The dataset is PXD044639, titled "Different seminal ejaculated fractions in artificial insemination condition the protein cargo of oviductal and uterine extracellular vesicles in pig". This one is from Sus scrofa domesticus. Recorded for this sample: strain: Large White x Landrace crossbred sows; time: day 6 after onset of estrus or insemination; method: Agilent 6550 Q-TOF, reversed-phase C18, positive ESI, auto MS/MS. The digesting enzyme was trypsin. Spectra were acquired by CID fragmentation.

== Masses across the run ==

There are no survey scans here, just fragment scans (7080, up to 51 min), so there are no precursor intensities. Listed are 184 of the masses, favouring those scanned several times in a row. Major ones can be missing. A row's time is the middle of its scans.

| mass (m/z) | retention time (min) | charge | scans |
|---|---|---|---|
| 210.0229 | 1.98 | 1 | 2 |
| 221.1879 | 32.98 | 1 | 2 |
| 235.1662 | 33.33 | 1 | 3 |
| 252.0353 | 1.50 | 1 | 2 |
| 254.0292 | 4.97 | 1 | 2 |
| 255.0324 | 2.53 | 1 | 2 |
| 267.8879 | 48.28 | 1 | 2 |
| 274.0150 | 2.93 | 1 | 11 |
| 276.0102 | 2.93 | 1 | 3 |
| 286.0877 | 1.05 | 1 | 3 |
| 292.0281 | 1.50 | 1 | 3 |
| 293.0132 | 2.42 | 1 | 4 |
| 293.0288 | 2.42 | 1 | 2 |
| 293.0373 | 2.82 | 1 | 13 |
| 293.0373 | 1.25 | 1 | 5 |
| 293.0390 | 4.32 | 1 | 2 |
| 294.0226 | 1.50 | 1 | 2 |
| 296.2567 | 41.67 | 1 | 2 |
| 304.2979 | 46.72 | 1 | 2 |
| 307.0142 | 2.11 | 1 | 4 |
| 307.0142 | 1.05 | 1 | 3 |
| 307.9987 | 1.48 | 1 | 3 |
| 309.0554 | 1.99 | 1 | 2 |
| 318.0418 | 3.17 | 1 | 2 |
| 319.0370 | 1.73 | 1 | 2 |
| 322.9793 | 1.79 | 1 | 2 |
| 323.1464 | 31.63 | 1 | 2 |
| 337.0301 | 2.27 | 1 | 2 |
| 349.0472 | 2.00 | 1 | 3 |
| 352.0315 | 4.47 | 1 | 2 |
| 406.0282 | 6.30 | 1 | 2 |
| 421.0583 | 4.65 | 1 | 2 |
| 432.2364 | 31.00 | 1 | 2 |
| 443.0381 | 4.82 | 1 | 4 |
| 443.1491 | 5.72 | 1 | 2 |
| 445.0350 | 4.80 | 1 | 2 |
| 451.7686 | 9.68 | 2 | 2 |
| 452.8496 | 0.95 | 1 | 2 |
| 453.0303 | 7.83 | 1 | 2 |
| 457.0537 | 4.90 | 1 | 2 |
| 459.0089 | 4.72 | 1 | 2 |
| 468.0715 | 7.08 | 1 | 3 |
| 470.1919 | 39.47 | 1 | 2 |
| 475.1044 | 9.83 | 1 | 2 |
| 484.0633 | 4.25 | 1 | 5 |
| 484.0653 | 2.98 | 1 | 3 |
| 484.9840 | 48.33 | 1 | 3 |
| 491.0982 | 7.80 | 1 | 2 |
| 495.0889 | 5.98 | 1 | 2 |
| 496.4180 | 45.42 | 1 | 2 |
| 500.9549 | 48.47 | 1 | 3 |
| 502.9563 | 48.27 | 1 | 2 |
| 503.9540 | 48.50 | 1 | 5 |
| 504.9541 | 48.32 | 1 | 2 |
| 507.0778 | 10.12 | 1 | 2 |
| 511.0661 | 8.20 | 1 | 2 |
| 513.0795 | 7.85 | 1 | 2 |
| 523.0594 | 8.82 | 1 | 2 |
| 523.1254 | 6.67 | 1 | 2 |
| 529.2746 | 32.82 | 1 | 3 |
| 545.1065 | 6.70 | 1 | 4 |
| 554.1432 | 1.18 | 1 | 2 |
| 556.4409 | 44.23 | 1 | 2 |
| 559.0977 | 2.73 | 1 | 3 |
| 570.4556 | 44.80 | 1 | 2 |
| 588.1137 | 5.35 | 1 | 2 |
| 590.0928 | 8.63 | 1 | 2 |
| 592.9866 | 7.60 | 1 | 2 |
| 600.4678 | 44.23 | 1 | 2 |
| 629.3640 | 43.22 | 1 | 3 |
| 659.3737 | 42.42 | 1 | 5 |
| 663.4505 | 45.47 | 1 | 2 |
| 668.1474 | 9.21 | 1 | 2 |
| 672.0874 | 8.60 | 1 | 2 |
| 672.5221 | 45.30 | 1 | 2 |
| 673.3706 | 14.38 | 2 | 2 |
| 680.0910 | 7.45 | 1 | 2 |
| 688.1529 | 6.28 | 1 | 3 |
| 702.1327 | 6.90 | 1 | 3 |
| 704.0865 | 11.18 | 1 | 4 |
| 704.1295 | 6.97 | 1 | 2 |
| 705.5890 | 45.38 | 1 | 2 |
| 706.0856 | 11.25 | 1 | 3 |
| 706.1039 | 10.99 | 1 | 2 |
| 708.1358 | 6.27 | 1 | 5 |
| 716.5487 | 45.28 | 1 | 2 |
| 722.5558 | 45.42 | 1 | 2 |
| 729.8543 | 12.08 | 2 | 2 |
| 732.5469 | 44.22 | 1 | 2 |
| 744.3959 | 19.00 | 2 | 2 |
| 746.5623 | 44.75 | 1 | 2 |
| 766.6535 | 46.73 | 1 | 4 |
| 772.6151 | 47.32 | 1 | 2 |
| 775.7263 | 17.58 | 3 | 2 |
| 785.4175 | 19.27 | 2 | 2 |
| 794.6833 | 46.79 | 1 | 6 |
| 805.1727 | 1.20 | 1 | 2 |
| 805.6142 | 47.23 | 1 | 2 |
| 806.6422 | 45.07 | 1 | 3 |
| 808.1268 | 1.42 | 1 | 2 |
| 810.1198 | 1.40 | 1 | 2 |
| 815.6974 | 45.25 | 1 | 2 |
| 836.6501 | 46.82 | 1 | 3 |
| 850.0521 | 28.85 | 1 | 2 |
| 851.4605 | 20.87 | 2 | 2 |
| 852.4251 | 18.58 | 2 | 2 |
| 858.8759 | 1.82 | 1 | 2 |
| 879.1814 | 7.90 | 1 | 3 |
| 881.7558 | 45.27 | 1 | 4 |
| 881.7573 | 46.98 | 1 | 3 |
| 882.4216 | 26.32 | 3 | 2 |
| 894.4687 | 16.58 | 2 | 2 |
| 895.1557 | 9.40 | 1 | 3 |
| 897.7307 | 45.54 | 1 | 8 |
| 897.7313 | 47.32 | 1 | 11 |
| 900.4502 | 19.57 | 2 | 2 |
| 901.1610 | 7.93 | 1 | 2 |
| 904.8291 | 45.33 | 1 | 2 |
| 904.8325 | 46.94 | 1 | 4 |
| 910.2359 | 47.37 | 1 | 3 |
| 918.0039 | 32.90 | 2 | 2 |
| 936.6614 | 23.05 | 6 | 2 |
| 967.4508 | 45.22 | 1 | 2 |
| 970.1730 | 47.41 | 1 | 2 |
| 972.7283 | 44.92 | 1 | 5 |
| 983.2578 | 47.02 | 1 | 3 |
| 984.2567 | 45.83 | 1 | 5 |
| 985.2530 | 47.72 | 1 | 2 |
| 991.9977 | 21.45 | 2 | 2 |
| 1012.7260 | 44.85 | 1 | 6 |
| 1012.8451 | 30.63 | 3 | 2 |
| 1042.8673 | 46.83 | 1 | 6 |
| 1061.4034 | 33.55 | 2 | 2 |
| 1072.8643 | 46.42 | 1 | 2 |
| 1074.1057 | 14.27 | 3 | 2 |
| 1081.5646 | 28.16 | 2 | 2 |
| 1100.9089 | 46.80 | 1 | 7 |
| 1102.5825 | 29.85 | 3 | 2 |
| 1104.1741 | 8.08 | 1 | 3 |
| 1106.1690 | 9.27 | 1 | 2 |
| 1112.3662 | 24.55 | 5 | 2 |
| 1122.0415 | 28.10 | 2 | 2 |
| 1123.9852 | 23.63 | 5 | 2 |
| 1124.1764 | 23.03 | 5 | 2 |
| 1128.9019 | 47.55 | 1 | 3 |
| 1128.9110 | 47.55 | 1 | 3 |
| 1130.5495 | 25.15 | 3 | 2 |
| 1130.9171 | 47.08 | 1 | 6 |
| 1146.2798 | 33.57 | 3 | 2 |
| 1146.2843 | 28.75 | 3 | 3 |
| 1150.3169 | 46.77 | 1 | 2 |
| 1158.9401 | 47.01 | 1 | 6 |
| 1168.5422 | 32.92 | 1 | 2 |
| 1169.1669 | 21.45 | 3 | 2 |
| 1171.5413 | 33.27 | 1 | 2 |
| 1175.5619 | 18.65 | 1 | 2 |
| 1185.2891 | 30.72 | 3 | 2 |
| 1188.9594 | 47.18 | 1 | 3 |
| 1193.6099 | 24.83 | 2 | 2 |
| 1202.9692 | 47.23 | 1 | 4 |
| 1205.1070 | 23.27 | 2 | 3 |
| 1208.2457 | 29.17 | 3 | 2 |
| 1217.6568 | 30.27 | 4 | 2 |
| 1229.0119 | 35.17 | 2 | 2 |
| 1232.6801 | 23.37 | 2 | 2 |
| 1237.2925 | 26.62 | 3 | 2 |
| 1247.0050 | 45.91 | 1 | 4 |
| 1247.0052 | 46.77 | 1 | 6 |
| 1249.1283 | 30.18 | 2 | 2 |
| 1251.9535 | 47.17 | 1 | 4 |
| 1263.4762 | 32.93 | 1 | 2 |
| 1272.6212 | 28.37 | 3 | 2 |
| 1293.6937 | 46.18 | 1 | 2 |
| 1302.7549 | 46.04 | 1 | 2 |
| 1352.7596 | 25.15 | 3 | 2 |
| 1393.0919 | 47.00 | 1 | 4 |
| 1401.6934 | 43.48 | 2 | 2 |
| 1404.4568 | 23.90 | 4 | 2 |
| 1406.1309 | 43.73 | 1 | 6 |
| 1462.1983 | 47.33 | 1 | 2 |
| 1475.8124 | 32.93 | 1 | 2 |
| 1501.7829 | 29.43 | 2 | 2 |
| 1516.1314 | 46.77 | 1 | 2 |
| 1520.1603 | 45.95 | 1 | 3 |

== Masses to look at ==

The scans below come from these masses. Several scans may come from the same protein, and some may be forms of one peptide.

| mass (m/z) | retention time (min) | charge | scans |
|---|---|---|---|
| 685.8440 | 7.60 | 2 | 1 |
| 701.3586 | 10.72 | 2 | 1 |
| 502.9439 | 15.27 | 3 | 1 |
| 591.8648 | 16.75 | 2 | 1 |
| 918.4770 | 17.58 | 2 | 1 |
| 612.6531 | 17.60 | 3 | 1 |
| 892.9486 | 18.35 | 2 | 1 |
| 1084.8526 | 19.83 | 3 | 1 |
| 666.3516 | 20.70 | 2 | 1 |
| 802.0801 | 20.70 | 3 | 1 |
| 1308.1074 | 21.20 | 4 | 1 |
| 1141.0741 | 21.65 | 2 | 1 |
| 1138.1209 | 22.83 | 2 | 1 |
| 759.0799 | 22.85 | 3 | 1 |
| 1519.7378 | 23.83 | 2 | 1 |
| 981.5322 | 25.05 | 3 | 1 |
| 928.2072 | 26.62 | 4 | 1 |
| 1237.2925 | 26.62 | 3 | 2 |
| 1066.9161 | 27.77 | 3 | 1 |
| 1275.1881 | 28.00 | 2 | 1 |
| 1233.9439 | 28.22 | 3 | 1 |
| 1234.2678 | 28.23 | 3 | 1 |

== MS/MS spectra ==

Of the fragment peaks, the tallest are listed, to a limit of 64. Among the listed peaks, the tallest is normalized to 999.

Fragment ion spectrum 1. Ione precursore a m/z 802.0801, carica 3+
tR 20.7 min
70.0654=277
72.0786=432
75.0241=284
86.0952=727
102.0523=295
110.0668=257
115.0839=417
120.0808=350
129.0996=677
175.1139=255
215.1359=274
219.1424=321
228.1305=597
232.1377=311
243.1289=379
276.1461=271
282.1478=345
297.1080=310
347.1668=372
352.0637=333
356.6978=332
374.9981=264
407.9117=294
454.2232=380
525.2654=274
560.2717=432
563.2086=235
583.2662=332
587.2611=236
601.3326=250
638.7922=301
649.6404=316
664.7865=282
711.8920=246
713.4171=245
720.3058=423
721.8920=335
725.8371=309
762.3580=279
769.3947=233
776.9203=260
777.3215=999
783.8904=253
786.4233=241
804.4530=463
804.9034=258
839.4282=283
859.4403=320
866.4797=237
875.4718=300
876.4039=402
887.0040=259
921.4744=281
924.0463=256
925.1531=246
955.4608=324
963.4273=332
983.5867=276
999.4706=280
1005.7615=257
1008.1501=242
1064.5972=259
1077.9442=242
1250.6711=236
Candidates, best first: {"ELSGTIKEILGTAQSVGC(cam)NVDGR": "very likely, 90%"}
Protein: Large ribosomal subunit protein uL11 (RPL12, A0A0B8RZ72)
Marked peaks: {"y_2": 232.1377, "y_3": 347.1668, "y_5": 560.2717, "y_6": 720.3058, "y_7": 777.3215, "y_8": 876.4039, "y_9": 963.4273, "b_7-NH3 2+": 356.6978, "a_2": 215.1359, "immonium V": 72.0786, "immonium L/I": 86.0952}

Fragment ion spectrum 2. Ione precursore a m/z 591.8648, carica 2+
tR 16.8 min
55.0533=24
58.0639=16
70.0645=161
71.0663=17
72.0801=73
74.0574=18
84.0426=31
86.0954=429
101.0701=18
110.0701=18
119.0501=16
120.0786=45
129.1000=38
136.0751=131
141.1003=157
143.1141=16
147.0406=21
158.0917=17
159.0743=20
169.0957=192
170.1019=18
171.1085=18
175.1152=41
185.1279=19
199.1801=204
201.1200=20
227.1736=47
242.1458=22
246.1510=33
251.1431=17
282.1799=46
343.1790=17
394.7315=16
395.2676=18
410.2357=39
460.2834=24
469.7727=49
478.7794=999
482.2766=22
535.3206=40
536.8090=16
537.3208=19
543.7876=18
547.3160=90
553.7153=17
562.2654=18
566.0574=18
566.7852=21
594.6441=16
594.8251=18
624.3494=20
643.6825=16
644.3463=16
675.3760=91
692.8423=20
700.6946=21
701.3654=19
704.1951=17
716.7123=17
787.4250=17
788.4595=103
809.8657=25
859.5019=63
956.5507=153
Candidates, best first: {"LLPALQSAITR": "near certain, 99%"}
Protein: Aldehyde dehydrogenase (A0A480J2W5)
Marked peaks: {"y_4": 460.2834, "y_5": 547.3160, "y_6": 675.3760, "y_7": 788.4595, "y_7 2+": 394.7315, "y_8": 859.5019, "y_9": 956.5507, "y_9 2+": 478.7794, "y_10 2+": 535.3206, "b_2": 227.1736, "b_4": 395.2676, "y_1-NH3": 158.0917, "y_9-H2O 2+": 469.7727, "a_2": 199.1801, "internal-PA-CO": 141.1003, "internal-SA": 159.0743, "internal-PA": 169.0957, "internal-AL": 185.1279, "internal-LPA": 282.1799, "internal-PALQ": 410.2357, "immonium P": 70.0645, "immonium Q-NH3": 84.0426, "immonium L/I": 86.0954, "immonium Q": 101.0701}

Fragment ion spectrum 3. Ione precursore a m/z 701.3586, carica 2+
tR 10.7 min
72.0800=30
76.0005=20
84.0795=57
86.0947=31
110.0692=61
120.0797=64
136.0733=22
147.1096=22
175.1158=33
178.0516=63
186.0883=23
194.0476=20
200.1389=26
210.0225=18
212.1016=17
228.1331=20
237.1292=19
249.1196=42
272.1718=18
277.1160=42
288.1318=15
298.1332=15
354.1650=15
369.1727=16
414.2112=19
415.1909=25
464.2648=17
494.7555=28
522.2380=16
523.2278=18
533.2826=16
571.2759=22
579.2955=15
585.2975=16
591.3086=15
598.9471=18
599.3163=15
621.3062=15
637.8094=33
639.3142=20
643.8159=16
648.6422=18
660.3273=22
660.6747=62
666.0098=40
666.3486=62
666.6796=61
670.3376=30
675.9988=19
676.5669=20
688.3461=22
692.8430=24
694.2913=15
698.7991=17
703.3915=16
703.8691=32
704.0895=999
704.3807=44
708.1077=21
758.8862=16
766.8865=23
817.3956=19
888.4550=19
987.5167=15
Candidates, best first: {"KGNDVAFHFNPR": "very likely, 90%"}
Protein: Galectin (A0A8D1CPB2)
Marked peaks: {"y_1": 175.1158, "y_2": 272.1718, "y_4": 533.2826, "y_5": 670.3376, "y_6": 817.3956, "y_7": 888.4550, "y_8": 987.5167, "b_4": 415.1909, "b_6": 585.2975, "prec-NH3 2+": 692.8430, "immonium V": 72.0800, "immonium K-NH3": 84.0795, "immonium H": 110.0692, "immonium F": 120.0797}

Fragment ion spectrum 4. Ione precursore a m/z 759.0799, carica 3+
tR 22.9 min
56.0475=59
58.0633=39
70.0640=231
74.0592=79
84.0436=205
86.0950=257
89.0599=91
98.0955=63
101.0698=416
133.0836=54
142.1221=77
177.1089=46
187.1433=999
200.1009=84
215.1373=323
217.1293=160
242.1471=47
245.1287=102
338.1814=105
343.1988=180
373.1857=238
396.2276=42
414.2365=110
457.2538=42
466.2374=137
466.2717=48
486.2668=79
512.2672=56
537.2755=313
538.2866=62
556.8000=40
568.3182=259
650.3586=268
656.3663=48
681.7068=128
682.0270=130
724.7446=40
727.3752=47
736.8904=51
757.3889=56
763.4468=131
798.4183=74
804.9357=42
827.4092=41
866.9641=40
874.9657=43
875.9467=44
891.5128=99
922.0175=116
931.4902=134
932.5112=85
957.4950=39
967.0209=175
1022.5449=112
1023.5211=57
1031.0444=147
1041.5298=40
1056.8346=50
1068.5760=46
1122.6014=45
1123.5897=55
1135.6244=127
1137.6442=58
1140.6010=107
Candidates, best first: {"TLQALEFHTVPFQLLAQYR": "near certain, 99%"}
Protein: Galectin-3-binding protein (A0A8D1IQ46)
Marked peaks: {"y_2": 338.1814, "y_3": 466.2374, "y_4": 537.2755, "y_5": 650.3586, "y_6": 763.4468, "y_7": 891.5128, "y_9": 1135.6244, "y_9 2+": 568.3182, "y_12 2+": 736.8904, "y_14 2+": 874.9657, "y_15 2+": 931.4902, "y_16 2+": 967.0209, "y_17 2+": 1031.0444, "b_2": 215.1373, "b_3": 343.1988, "b_4": 414.2365, "b_6": 656.3663, "b_9": 1041.5298, "b_10": 1140.6010, "y_17-NH3 2+": 1022.5449, "b_4-H2O": 396.2276, "b_9-H2O": 1023.5211, "b_9-H2O 2+": 512.2672, "b_10-H2O": 1122.6014, "b_10-NH3": 1123.5897, "b_14-NH3 2+": 804.9357, "a_1": 74.0592, "a_2": 187.1433, "internal-QA": 200.1009, "internal-LQ": 242.1471, "internal-PF": 245.1287, "internal-PFQ": 373.1857, "internal-PFQL": 486.2668, "immonium P": 70.0640, "immonium E-H2O": 84.0436, "immonium L/I": 86.0950, "immonium Q": 101.0698}

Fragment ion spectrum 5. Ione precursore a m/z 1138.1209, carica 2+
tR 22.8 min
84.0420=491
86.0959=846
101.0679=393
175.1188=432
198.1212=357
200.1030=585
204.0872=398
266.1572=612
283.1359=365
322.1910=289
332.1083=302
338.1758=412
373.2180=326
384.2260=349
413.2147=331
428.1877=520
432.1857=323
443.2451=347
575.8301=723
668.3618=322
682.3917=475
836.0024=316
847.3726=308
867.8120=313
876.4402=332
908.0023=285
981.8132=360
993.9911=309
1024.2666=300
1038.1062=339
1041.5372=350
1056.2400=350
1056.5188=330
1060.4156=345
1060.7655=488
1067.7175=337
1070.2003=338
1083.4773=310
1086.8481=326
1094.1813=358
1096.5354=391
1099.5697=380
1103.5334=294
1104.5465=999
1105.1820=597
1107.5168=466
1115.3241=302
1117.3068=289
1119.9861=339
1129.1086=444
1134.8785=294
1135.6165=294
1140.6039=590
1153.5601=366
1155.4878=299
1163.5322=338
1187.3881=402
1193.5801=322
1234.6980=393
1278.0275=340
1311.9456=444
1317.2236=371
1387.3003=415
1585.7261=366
Same neutral mass as scan 4, in a different charge state and at about the same time. Shared peaks include that scan's b_9, b_10, y_2 and y_9.
Candidates, best first: {"TLQALEFHTVPFQLLAQYR": "likely, 65%"}
Protein: Galectin-3-binding protein (A0A8D1IQ46), if the peptide is right
Marked peaks: {"y_1": 175.1188, "y_2": 338.1758, "y_9": 1135.6165, "y_10": 1234.6980, "y_11 2+": 668.3618, "b_9": 1041.5372, "b_10": 1140.6039, "prec-H2O 2+": 1129.1086, "immonium L/I": 86.0959}

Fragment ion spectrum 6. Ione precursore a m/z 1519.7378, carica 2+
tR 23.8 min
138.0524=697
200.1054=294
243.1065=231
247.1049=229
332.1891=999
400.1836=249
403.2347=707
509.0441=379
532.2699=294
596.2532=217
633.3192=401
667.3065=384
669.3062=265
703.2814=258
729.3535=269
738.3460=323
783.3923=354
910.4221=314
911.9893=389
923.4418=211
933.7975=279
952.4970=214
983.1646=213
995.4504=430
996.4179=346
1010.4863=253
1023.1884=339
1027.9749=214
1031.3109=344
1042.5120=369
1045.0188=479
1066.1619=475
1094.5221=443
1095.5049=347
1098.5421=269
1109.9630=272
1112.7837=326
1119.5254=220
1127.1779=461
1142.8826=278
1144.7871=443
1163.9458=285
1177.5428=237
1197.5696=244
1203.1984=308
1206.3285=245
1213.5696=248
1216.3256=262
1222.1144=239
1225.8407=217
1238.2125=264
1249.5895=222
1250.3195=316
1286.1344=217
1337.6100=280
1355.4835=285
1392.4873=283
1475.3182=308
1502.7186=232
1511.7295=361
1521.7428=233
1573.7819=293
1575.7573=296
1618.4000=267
Candidates, best first: {"(pyro)-QQVEGAAQEAVTAAGAAAQQVVDQTTEAGQK": "very likely, 90%"}
Protein: Adiposis regulatory factor (ADIRF, A0A8D1K8D8)
Marked peaks: {"y_3": 332.1891, "y_4": 403.2347, "y_5": 532.2699, "y_6": 633.3192, "y_14": 1502.7186, "y_15": 1573.7819, "y_25 2+": 1222.1144, "y_27 2+": 1286.1344, "b_7": 667.3065, "b_10": 995.4504, "b_11": 1094.5221, "b_14": 1337.6100, "y_25-NH3 2+": 1213.5696, "b_12-H2O": 1177.5428, "b_13-NH3": 1249.5895, "internal-AAQE": 400.1836}

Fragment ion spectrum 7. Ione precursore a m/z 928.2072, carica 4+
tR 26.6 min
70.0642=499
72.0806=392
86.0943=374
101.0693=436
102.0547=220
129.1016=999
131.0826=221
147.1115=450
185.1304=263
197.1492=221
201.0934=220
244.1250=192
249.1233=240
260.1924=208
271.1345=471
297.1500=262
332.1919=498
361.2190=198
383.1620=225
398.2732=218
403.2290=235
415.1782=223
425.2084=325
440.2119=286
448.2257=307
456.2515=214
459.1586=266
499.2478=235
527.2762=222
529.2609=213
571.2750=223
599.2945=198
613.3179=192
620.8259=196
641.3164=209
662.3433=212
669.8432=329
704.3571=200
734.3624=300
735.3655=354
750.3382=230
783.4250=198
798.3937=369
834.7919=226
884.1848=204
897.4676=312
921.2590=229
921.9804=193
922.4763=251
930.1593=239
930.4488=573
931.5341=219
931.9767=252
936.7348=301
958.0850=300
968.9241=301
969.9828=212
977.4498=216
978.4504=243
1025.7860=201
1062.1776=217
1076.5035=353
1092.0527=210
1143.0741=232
Candidates, best first: {"GLQDLKQQVEGAAQEAVTAAGAAAQQVVDQTTEAGQK": "very likely, 90%"}
Protein: Adiposis regulatory factor (ADIRF, A0A8D1K8D8)
Marked peaks: {"y_1": 147.1115, "y_3": 332.1919, "y_4": 403.2290, "y_7": 734.3624, "y_9": 977.4498, "y_10": 1076.5035, "y_19 2+": 922.4763, "b_5": 527.2762, "b_7": 783.4250, "b_8 2+": 456.2515, "b_13 2+": 669.8432, "b_15 2+": 798.3937, "y_1-H2O": 129.1016, "internal-TAA": 244.1250, "immonium V": 72.0806, "immonium L/I": 86.0943, "immonium Q": 101.0693, "immonium E": 102.0547, "y_9 isotope": 978.4504}

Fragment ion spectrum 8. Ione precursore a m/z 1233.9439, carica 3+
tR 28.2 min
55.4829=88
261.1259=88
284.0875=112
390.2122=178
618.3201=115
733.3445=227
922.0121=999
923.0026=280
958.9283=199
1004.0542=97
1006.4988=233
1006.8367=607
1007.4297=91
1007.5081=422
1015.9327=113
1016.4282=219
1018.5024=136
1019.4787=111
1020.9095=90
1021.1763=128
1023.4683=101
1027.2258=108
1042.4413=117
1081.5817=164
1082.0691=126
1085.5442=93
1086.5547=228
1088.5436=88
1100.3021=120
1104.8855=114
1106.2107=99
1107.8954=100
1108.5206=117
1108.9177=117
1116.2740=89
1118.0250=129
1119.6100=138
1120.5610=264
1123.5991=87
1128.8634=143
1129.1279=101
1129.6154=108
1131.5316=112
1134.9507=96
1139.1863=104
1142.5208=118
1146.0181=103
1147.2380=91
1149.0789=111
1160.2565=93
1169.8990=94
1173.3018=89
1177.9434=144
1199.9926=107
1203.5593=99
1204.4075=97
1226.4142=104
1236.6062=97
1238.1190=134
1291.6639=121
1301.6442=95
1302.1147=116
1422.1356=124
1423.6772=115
Candidates, best first: {"TLPYLVSNVIELLDVDPNDQEEDGANIDLDSQR": "toss-up, 60%"}
Protein: 26S proteasome regulatory subunit 6A (PSMC3, A0A8D1K0X0), if the peptide is right
Marked peaks: {"y_3": 390.2122, "y_5": 618.3201, "y_6": 733.3445, "y_10": 1088.5436, "y_11": 1203.5593, "y_18 2+": 1015.9327, "y_18-NH3 2+": 1007.4297, "y_18 2+ isotope": 1016.4282}

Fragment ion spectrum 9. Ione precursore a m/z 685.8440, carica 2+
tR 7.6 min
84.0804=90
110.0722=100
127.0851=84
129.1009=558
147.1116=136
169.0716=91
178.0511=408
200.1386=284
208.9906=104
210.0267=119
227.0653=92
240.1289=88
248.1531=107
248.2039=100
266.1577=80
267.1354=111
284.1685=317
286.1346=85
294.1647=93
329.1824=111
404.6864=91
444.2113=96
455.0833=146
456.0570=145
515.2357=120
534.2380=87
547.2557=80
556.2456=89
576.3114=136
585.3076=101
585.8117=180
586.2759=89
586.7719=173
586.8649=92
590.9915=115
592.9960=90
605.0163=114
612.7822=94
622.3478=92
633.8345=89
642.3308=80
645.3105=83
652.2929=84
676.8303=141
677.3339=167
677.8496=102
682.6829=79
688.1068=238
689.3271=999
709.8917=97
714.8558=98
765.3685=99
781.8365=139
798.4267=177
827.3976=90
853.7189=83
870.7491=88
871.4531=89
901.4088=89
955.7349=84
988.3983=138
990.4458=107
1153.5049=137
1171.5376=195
Candidates, best first: {"AKEDELGLC(cam)AHK": "near certain, 99%"}
Protein: Galectin-3-binding protein (A0A8D1IQ46)
Marked peaks: {"y_1": 147.1116, "y_2": 284.1685, "y_4": 515.2357, "y_7": 798.4267, "y_10": 1171.5376, "y_10 2+": 586.2759, "b_2": 200.1386, "b_3": 329.1824, "b_4": 444.2113, "b_11 2+": 612.7822, "y_1-H2O": 129.1009, "y_2-H2O": 266.1577, "prec-H2O 2+": 676.8303, "prec-NH3 2+": 677.3339, "immonium K-NH3": 84.0804, "immonium H": 110.0722}

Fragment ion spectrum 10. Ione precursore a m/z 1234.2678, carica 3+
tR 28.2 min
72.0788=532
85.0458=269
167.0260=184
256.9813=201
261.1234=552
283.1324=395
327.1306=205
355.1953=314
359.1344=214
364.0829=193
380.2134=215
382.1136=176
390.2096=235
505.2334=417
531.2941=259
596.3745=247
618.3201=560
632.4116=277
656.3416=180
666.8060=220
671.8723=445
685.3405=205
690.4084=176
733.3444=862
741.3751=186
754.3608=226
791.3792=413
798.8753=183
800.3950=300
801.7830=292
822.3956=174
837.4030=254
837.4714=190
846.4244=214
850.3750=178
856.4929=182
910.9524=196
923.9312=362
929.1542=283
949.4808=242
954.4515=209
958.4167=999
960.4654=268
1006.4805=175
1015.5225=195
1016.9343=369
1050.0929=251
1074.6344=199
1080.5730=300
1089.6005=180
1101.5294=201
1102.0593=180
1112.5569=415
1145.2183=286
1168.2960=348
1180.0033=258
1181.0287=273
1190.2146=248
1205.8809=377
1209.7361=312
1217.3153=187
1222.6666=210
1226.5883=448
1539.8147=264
Candidates, best first: {"TLPYLVSNVIELLDVDPNDQEEDGANIDLDSQR at M+1": "likely, 70%", "TLPYLVSN(deam)VIELLDVDPNDQEEDGANIDLDSQR": "long shot, 10%"}
Protein: 26S proteasome regulatory subunit 6A (PSMC3, A0A8D1K0X0), if the peptide is right
Marked peaks for the first candidate: {"y_3": 390.2096, "y_4": 505.2334, "y_5": 618.3201, "y_6": 733.3444, "y_7": 846.4244, "y_8": 960.4654, "y_12 2+": 666.8060, "y_17 2+": 958.4167, "internal-DPN": 327.1306, "immonium V": 72.0788}

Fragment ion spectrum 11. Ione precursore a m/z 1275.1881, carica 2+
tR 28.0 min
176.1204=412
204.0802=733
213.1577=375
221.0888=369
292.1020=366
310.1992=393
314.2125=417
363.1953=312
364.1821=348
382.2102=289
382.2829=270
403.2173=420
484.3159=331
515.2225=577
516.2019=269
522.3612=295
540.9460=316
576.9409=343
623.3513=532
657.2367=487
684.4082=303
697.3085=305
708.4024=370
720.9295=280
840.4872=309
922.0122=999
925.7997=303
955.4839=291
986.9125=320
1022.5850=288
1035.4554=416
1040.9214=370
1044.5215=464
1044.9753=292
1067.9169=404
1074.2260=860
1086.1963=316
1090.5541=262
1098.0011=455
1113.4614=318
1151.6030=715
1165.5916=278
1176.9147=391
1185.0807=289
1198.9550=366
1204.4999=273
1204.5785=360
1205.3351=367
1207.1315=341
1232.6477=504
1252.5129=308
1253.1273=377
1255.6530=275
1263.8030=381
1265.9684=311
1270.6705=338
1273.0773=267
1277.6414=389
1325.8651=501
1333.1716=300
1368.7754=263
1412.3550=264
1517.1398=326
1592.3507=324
Candidates, best first: {"VLITLGDQDIDLSPSFVIFLSTR": "toss-up, 60%"}
Protein: Cytoplasmic dynein 1 heavy chain 1 (DYNC1H1, A0A287B9W3), if the peptide is right
Marked peaks: {"y_3": 363.1953, "y_5": 623.3513, "b_2": 213.1577, "b_8": 840.4872, "b_5-H2O": 522.3612, "b_11-H2O": 1165.5916}

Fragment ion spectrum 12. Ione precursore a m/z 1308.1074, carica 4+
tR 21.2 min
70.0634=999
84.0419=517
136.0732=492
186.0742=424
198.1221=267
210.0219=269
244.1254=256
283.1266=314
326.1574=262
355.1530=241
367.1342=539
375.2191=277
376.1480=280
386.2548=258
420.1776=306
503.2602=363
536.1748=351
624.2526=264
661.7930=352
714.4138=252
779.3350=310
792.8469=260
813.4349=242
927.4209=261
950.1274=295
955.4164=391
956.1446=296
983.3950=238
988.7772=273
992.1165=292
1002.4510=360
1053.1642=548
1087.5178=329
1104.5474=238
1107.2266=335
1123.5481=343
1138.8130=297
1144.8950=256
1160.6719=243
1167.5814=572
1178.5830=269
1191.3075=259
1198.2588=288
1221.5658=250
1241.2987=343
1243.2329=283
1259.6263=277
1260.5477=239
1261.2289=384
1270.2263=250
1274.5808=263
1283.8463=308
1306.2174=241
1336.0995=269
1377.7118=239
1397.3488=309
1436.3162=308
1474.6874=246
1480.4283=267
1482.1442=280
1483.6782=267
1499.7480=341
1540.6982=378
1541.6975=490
Candidates, best first: {"FMEFYQDVKDWWLFGFYFC(cam)MPLVC(cam)TAIFYTLMTC(cam)EMLNRR": "toss-up, 60%", "DDFSDADQLRVGNDGIFMLAFFM(ox)AFIFNWLGFC(cam)LSFC(cam)ITNTIAGR": "long shot, 5%"}
Protein: Endothelin-1 receptor (EDNRA, Q29010), if the peptide is right
Marked peaks for the first candidate: {"y_22 3+": 927.4209, "immonium P": 70.0634, "immonium Y": 136.0732}

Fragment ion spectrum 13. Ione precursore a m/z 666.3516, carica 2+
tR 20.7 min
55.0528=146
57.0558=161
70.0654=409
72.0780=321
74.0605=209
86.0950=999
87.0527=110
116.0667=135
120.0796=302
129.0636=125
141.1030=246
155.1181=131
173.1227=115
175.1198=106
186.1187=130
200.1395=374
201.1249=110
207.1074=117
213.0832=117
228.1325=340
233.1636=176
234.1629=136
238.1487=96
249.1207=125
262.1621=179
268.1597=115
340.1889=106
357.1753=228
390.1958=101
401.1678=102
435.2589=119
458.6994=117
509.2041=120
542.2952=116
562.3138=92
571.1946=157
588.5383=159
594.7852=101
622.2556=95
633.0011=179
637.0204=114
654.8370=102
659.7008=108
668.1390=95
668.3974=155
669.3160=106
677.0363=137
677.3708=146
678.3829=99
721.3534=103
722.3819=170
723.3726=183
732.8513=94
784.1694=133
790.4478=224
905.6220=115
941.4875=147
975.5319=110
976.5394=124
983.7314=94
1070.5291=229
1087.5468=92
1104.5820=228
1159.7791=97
Candidates, best first: {"NIENALNQLFR": "near certain, 99%"}
Protein: SEA domain-containing protein (A0A8D0I471)
Marked peaks: {"y_1": 175.1198, "y_5": 677.3708, "y_6": 790.4478, "y_8": 975.5319, "y_9": 1104.5820, "b_2": 228.1325, "b_3": 357.1753, "y_9-NH3": 1087.5468, "a_2": 200.1395, "immonium L/I": 86.0950, "immonium F": 120.0796, "y_8 isotope": 976.5394}

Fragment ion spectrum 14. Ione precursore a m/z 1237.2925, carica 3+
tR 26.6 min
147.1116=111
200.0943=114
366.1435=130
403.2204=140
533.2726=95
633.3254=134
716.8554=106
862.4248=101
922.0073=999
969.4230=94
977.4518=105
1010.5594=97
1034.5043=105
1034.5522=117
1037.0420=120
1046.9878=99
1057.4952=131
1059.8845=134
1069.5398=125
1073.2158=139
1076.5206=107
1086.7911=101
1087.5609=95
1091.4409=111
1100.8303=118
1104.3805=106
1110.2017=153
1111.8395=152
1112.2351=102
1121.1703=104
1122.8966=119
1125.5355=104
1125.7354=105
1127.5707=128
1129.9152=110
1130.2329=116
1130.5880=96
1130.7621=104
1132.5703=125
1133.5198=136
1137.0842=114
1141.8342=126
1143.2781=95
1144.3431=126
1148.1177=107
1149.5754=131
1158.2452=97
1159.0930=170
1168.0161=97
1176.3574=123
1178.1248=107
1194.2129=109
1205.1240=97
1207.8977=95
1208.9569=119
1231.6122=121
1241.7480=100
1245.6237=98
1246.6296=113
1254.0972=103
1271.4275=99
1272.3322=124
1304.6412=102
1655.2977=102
Same neutral mass as scan 7, in a different charge state and at about the same time. Recurring here: scan 7's y_1, y_9 and y_10.
Candidates, best first: {"GLQDLKQQVEGAAQEAVTAAGAAAQQVVDQTTEAGQK": "toss-up, 60%"}
Protein: Adiposis regulatory factor (ADIRF, A0A8D1K8D8), if the peptide is right
Marked peaks: {"y_1": 147.1116, "y_6": 633.3254, "y_8": 862.4248, "y_9": 977.4518, "y_10": 1076.5206, "b_9": 1010.5594, "prec-NH3 3+": 1231.6122}

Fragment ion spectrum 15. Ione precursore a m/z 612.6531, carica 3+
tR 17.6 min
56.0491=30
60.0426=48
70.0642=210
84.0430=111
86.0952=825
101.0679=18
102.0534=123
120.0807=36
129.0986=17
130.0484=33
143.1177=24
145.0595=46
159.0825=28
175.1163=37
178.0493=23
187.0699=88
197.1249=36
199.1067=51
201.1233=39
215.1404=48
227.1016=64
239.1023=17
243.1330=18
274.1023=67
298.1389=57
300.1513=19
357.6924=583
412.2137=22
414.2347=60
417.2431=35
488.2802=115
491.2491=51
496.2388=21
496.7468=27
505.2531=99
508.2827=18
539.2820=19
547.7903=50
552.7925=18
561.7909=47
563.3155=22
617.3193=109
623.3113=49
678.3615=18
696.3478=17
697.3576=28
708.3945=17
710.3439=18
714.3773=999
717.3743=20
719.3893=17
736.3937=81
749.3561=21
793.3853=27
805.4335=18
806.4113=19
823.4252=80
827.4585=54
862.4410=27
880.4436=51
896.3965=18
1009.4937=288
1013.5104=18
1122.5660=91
Candidates, best first: {"GVHTLDLSGELPEALER": "toss-up, 50%", "GVHTLDLSGEIPEALER": "toss-up, 50%"}
Protein: Galectin-3-binding protein (A0A8D1IQ46)
Marked peaks for the first candidate: {"y_1": 175.1163, "y_3": 417.2431, "y_4": 488.2802, "y_5": 617.3193, "y_6": 714.3773, "y_6 2+": 357.6924, "y_7": 827.4585, "y_7 2+": 414.2347, "y_9": 1013.5104, "b_5": 508.2827, "b_6": 623.3113, "b_7": 736.3937, "b_8": 823.4252, "b_8 2+": 412.2137, "b_9": 880.4436, "b_10": 1009.4937, "b_10 2+": 505.2531, "b_11": 1122.5660, "b_11 2+": 561.7909, "b_14 2+": 710.3439, "y_6-NH3": 697.3576, "b_8-H2O": 805.4335, "b_9-H2O": 862.4410, "b_10-H2O 2+": 496.2388, "b_11-H2O 2+": 552.7925, "a_7": 708.3945, "internal-SG": 145.0595, "internal-GE": 187.0699, "internal-PE-CO": 199.1067, "internal-LS": 201.1233, "internal-PE": 227.1016, "internal-EL": 243.1330, "internal-SGE": 274.1023, "internal-PEA": 298.1389, "internal-GEL": 300.1513, "immonium P": 70.0642, "immonium E-H2O": 84.0430, "immonium L/I": 86.0952, "immonium E": 102.0534}

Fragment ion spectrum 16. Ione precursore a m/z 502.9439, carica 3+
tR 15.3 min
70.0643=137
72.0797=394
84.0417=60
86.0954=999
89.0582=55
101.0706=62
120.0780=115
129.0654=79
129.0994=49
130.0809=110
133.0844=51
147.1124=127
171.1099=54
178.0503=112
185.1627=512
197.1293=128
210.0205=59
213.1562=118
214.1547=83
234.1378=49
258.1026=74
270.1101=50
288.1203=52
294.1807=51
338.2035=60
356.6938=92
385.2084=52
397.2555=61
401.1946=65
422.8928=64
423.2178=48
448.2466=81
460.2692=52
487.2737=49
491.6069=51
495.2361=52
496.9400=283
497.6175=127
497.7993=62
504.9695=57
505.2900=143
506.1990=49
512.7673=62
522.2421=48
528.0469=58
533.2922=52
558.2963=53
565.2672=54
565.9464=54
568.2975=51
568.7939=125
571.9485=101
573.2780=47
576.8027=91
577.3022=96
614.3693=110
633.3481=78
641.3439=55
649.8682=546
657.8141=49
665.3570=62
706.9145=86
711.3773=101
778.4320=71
Candidates, best first: {"QLLQEALAQDLHK": "near certain, 99%"}
Protein: Aldehyde dehydrogenase (A0A480J2W5)
Marked peaks: {"y_1": 147.1124, "y_3": 397.2555, "y_6": 711.3773, "y_9 2+": 512.7673, "y_10 2+": 576.8027, "y_11 2+": 633.3481, "b_3-NH3": 338.2035, "b_6-H2O": 665.3570, "a_1": 101.0706, "a_2": 214.1547, "prec-H2O 3+": 496.9400, "internal-EALA": 385.2084, "immonium L/I": 86.0954, "y_10 2+ isotope": 577.3022}

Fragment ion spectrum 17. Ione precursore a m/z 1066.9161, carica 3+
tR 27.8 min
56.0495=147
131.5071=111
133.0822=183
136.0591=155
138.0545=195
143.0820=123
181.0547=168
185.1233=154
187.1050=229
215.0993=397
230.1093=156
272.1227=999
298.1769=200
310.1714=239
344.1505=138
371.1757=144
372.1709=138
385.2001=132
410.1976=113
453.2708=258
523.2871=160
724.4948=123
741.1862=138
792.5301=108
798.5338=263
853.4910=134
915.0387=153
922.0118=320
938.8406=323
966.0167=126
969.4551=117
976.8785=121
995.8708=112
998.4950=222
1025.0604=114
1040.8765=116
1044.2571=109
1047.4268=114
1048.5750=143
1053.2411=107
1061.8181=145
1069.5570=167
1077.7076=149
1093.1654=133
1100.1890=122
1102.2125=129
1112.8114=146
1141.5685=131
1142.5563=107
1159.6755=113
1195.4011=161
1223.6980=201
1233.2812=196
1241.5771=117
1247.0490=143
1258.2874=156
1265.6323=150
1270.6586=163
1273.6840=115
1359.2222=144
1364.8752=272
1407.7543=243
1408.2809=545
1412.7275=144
Candidates, best first: {"DVGLPLC(cam)QALVEAQNGNPDRVVELLLPIR": "toss-up, 60%"}
Protein: Tetratricopeptide repeat protein 38 (A0A8D0N9Z2), if the peptide is right
Marked peaks: {"y_6": 724.4948, "y_24 2+": 1359.2222, "b_2": 215.0993, "b_3": 272.1227, "b_4": 385.2001, "b_26 2+": 1407.7543, "a_2": 187.1050}

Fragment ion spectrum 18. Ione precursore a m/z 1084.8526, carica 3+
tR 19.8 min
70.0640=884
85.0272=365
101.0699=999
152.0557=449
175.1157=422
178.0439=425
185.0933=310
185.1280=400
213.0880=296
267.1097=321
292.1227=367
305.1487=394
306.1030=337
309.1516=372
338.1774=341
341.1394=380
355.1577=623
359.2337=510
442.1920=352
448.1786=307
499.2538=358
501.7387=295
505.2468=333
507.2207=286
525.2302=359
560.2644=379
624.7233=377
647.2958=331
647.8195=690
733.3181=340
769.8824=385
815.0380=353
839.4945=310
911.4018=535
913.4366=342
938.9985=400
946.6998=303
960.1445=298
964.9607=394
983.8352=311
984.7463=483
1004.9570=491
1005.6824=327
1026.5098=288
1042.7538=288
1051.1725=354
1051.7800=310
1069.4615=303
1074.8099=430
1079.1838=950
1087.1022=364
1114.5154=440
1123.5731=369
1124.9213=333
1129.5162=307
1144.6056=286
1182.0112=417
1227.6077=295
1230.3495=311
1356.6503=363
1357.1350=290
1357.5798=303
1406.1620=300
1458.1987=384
Candidates, best first: {"DPQTTQELLTTLQDASESPGENC(cam)QHLLAR": "very likely, 90%"}
Protein: Tetratricopeptide repeat protein 38 (A0A8D0N9Z2)
Marked peaks: {"y_1": 175.1157, "y_3": 359.2337, "y_11 2+": 647.8195, "y_25 2+": 1406.1620, "b_2": 213.0880, "b_3": 341.1394, "b_4": 442.1920, "b_8": 913.4366, "b_9": 1026.5098, "b_5-H2O": 525.2302, "a_2": 185.0933, "prec-NH3 3+": 1079.1838, "immonium P": 70.0640, "immonium Q": 101.0699}

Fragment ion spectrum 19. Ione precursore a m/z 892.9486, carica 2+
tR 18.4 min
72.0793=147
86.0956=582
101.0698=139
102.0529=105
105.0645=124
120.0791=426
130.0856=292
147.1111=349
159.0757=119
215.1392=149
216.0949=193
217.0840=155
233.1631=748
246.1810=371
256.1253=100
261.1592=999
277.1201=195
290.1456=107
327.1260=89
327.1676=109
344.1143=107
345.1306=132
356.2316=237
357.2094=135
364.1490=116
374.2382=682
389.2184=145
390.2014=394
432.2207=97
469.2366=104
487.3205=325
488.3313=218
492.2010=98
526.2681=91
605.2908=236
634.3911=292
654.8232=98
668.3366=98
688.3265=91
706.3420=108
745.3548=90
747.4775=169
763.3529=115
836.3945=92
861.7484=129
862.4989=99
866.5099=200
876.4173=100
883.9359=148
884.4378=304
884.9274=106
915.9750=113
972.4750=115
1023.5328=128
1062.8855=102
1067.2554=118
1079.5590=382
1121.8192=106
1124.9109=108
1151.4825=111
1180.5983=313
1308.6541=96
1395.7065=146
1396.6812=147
Candidates, best first: {"IFESQTGC(cam)DLFIQVK": "near certain, 99%"}
Protein: Galectin-3-binding protein (A0A8D1IQ46)
Marked peaks: {"y_1": 147.1111, "y_2": 246.1810, "y_3": 374.2382, "y_4": 487.3205, "y_5": 634.3911, "y_6": 747.4775, "y_7": 862.4989, "y_9": 1079.5590, "y_10": 1180.5983, "y_11": 1308.6541, "y_11 2+": 654.8232, "y_12": 1395.7065, "y_14 2+": 836.3945, "b_2": 261.1592, "b_3": 390.2014, "b_5": 605.2908, "b_6": 706.3420, "b_7": 763.3529, "b_10": 1151.4825, "y_1-NH3": 130.0856, "y_3-NH3": 357.2094, "b_6-H2O": 688.3265, "b_7-H2O": 745.3548, "a_2": 233.1631, "prec-H2O 2+": 883.9359, "prec-NH3 2+": 884.4378, "internal-TG": 159.0757, "internal-SQ": 216.0949, "internal-FES": 364.1490, "internal-FIQ": 389.2184, "immonium V": 72.0793, "immonium L/I": 86.0956, "immonium Q": 101.0698, "immonium F": 120.0791}

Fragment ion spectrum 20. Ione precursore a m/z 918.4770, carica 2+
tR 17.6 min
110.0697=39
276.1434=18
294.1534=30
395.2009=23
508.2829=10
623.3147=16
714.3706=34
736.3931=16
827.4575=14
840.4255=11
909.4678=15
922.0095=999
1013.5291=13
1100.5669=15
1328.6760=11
Candidates, best first: {"GVHTLDLSGELPEALER": "toss-up, 50%", "GVHTLDLSGEIPEALER": "toss-up, 50%"}
Protein: Galectin-3-binding protein (A0A8D1IQ46)
Marked peaks for the first candidate: {"y_6": 714.3706, "y_7": 827.4575, "y_9": 1013.5291, "y_10": 1100.5669, "y_12": 1328.6760, "y_15 2+": 840.4255, "b_3": 294.1534, "b_4": 395.2009, "b_5": 508.2829, "b_6": 623.3147, "b_7": 736.3931, "b_3-H2O": 276.1434, "prec-H2O 2+": 909.4678, "immonium H": 110.0697}

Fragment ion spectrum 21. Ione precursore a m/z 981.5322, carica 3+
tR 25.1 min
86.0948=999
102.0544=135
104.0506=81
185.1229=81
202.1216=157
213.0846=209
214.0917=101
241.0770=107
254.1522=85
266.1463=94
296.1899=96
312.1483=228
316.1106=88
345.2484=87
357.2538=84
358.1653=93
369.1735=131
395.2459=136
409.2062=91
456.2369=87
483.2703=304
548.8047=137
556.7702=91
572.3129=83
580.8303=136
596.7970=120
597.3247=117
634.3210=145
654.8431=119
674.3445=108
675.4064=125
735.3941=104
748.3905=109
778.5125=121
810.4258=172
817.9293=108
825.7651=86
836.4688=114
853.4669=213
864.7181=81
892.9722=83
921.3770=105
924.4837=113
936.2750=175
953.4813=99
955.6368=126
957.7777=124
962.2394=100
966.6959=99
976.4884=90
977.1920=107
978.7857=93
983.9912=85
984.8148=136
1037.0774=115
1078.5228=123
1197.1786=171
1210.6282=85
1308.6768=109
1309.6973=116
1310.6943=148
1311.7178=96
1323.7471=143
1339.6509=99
Candidates, best first: {"HLQGSVLTFIGGLPDVPVTSAPVTAFYR": "toss-up, 60%"}
Protein: Growth arrest-specific protein 6 (GAS6, A0A8D0ZS10), if the peptide is right
Marked peaks: {"y_7": 853.4669, "y_8": 924.4837, "y_12": 1308.6768, "y_12 2+": 654.8431, "y_15 2+": 810.4258, "b_8": 836.4688, "b_10 2+": 548.8047, "b_13": 1323.7471, "b_9-H2O 2+": 483.2703, "b_12-NH3 2+": 597.3247, "internal-PDVP": 409.2062, "immonium L/I": 86.0948}

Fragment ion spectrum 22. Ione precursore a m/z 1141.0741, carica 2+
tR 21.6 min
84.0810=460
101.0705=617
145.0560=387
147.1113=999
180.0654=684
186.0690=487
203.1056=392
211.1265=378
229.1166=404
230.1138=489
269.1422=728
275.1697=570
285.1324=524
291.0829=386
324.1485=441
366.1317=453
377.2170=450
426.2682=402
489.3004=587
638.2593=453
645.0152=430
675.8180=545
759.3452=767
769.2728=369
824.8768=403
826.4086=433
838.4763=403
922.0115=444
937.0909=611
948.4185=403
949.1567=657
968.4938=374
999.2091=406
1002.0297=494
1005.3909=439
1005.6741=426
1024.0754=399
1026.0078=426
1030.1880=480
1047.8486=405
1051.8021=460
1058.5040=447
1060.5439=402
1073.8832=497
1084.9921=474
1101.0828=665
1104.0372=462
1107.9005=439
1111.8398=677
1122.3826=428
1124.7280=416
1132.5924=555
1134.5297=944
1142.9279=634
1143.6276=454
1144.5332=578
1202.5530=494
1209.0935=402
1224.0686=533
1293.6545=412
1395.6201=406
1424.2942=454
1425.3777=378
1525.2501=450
Candidates, best first: {"ARFYPEDVSEELIQDITQK": "toss-up, 60%"}
Protein: Ezrin (A0A480UUL9), if the peptide is right
Marked peaks: {"y_1": 147.1113, "y_2": 275.1697, "y_4": 489.3004, "immonium K-NH3": 84.0810, "immonium Q": 101.0705}

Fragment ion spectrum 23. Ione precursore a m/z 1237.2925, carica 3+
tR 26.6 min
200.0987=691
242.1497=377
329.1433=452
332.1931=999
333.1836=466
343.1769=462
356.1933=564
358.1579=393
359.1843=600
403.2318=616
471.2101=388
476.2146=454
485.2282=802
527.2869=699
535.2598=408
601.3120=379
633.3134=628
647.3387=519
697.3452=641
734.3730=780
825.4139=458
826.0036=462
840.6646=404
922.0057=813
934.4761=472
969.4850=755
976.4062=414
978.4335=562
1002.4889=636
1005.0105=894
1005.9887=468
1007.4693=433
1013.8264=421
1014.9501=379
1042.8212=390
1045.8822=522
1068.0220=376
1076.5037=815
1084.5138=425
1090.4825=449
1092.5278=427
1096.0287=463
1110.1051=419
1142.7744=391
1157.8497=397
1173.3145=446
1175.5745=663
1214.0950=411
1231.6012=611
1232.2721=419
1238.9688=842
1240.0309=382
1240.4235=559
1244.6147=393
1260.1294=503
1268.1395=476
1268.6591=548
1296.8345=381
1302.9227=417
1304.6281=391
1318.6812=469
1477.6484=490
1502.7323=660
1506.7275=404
The same neutral mass as scan 7, at another charge and at about the same time. The peaks in common include that scan's b_5, y_3, y_4, y_7 and y_10.
Candidates, best first: {"GLQDLKQQVEGAAQEAVTAAGAAAQQVVDQTTEAGQK": "very likely, 90%"}
Protein: Adiposis regulatory factor (ADIRF, A0A8D1K8D8)
Marked peaks: {"y_3": 332.1931, "y_4": 403.2318, "y_6": 633.3134, "y_7": 734.3730, "y_10": 1076.5037, "y_11": 1175.5745, "y_14": 1502.7323, "b_5": 527.2869, "b_19 2+": 969.4850, "b_20 2+": 1005.0105, "b_26 2+": 1268.1395, "b_16-NH3 2+": 825.4139, "b_23-NH3 2+": 1096.0287, "prec-NH3 3+": 1231.6012, "internal-AQE": 329.1433, "internal-QQVE": 485.2282}

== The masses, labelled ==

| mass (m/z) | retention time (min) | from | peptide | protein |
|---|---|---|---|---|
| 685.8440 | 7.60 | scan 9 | AKEDELGLC(cam)AHK | Galectin-3-binding protein (A0A8D1IQ46) |
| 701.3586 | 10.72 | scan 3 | KGNDVAFHFNPR | Galectin (A0A8D1CPB2) |
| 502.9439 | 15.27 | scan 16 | QLLQEALAQDLHK | Aldehyde dehydrogenase (A0A480J2W5) |
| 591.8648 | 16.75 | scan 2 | LLPALQSAITR | Aldehyde dehydrogenase (A0A480J2W5) |
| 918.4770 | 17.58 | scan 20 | GVHTLDLSGELPEALER (I or L uncertain) | Galectin-3-binding protein (A0A8D1IQ46) |
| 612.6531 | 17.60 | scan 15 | GVHTLDLSGELPEALER (I or L uncertain) | Galectin-3-binding protein (A0A8D1IQ46) |
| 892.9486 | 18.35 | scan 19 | IFESQTGC(cam)DLFIQVK | Galectin-3-binding protein (A0A8D1IQ46) |
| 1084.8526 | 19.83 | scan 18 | DPQTTQELLTTLQDASESPGENC(cam)QHLLAR | Tetratricopeptide repeat protein 38 (A0A8D0N9Z2) |
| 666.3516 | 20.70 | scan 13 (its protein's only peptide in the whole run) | NIENALNQLFR | SEA domain-containing protein (A0A8D0I471) (rests on one peptide) |
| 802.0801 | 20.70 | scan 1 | ELSGTIKEILGTAQSVGC(cam)NVDGR | RPL12 |
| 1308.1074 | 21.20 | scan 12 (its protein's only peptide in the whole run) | FMEFYQDVKDWWLFGFYFC(cam)MPLVC(cam)TAIFYTLMTC(cam)EMLNRR (uncertain) | EDNRA, if the peptide is right (rests on one peptide) |
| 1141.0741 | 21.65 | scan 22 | ARFYPEDVSEELIQDITQK (uncertain) | Ezrin (A0A480UUL9), if the peptide is right |
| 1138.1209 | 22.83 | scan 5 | TLQALEFHTVPFQLLAQYR (uncertain) | Galectin-3-binding protein (A0A8D1IQ46), if the peptide is right |
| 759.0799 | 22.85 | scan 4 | TLQALEFHTVPFQLLAQYR | Galectin-3-binding protein (A0A8D1IQ46) |
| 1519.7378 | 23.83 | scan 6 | (pyro)-QQVEGAAQEAVTAAGAAAQQVVDQTTEAGQK | ADIRF |
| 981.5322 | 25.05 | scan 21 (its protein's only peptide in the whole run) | HLQGSVLTFIGGLPDVPVTSAPVTAFYR (uncertain) | GAS6, if the peptide is right (rests on one peptide) |
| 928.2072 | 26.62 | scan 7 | GLQDLKQQVEGAAQEAVTAAGAAAQQVVDQTTEAGQK | ADIRF |
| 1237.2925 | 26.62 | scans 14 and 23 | GLQDLKQQVEGAAQEAVTAAGAAAQQVVDQTTEAGQK | ADIRF |
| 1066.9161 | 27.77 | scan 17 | DVGLPLC(cam)QALVEAQNGNPDRVVELLLPIR (uncertain) | Tetratricopeptide repeat protein 38 (A0A8D0N9Z2), if the peptide is right |
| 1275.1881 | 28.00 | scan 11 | VLITLGDQDIDLSPSFVIFLSTR (uncertain) | DYNC1H1, if the peptide is right |
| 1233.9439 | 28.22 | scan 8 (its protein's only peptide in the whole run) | TLPYLVSNVIELLDVDPNDQEEDGANIDLDSQR (uncertain) | PSMC3, if the peptide is right (rests on one peptide) |
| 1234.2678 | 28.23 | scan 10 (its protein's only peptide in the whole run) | TLPYLVSNVIELLDVDPNDQEEDGANIDLDSQR at M+1 (uncertain) | PSMC3, if the peptide is right (rests on one peptide) |

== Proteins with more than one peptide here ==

- Scans 2 and 16: 2 peptides of Aldehyde dehydrogenase (A0A480J2W5). These scans cover residues 42-54 and 260-270 of its 468 residues.
- Scans 4, 9, 15, 19 and 20: 4 peptides of Galectin-3-binding protein (A0A8D1IQ46). These scans cover residues 210-253 and 457-475 of its 633 residues. Scan 5 may belong here too.
- Scans 6, 7 and 23: 2 peptides of Adiposis regulatory factor (ADIRF, A0A8D1K8D8). These scans cover residues 5-41 of its 76 residues. Scan 14 may belong here too.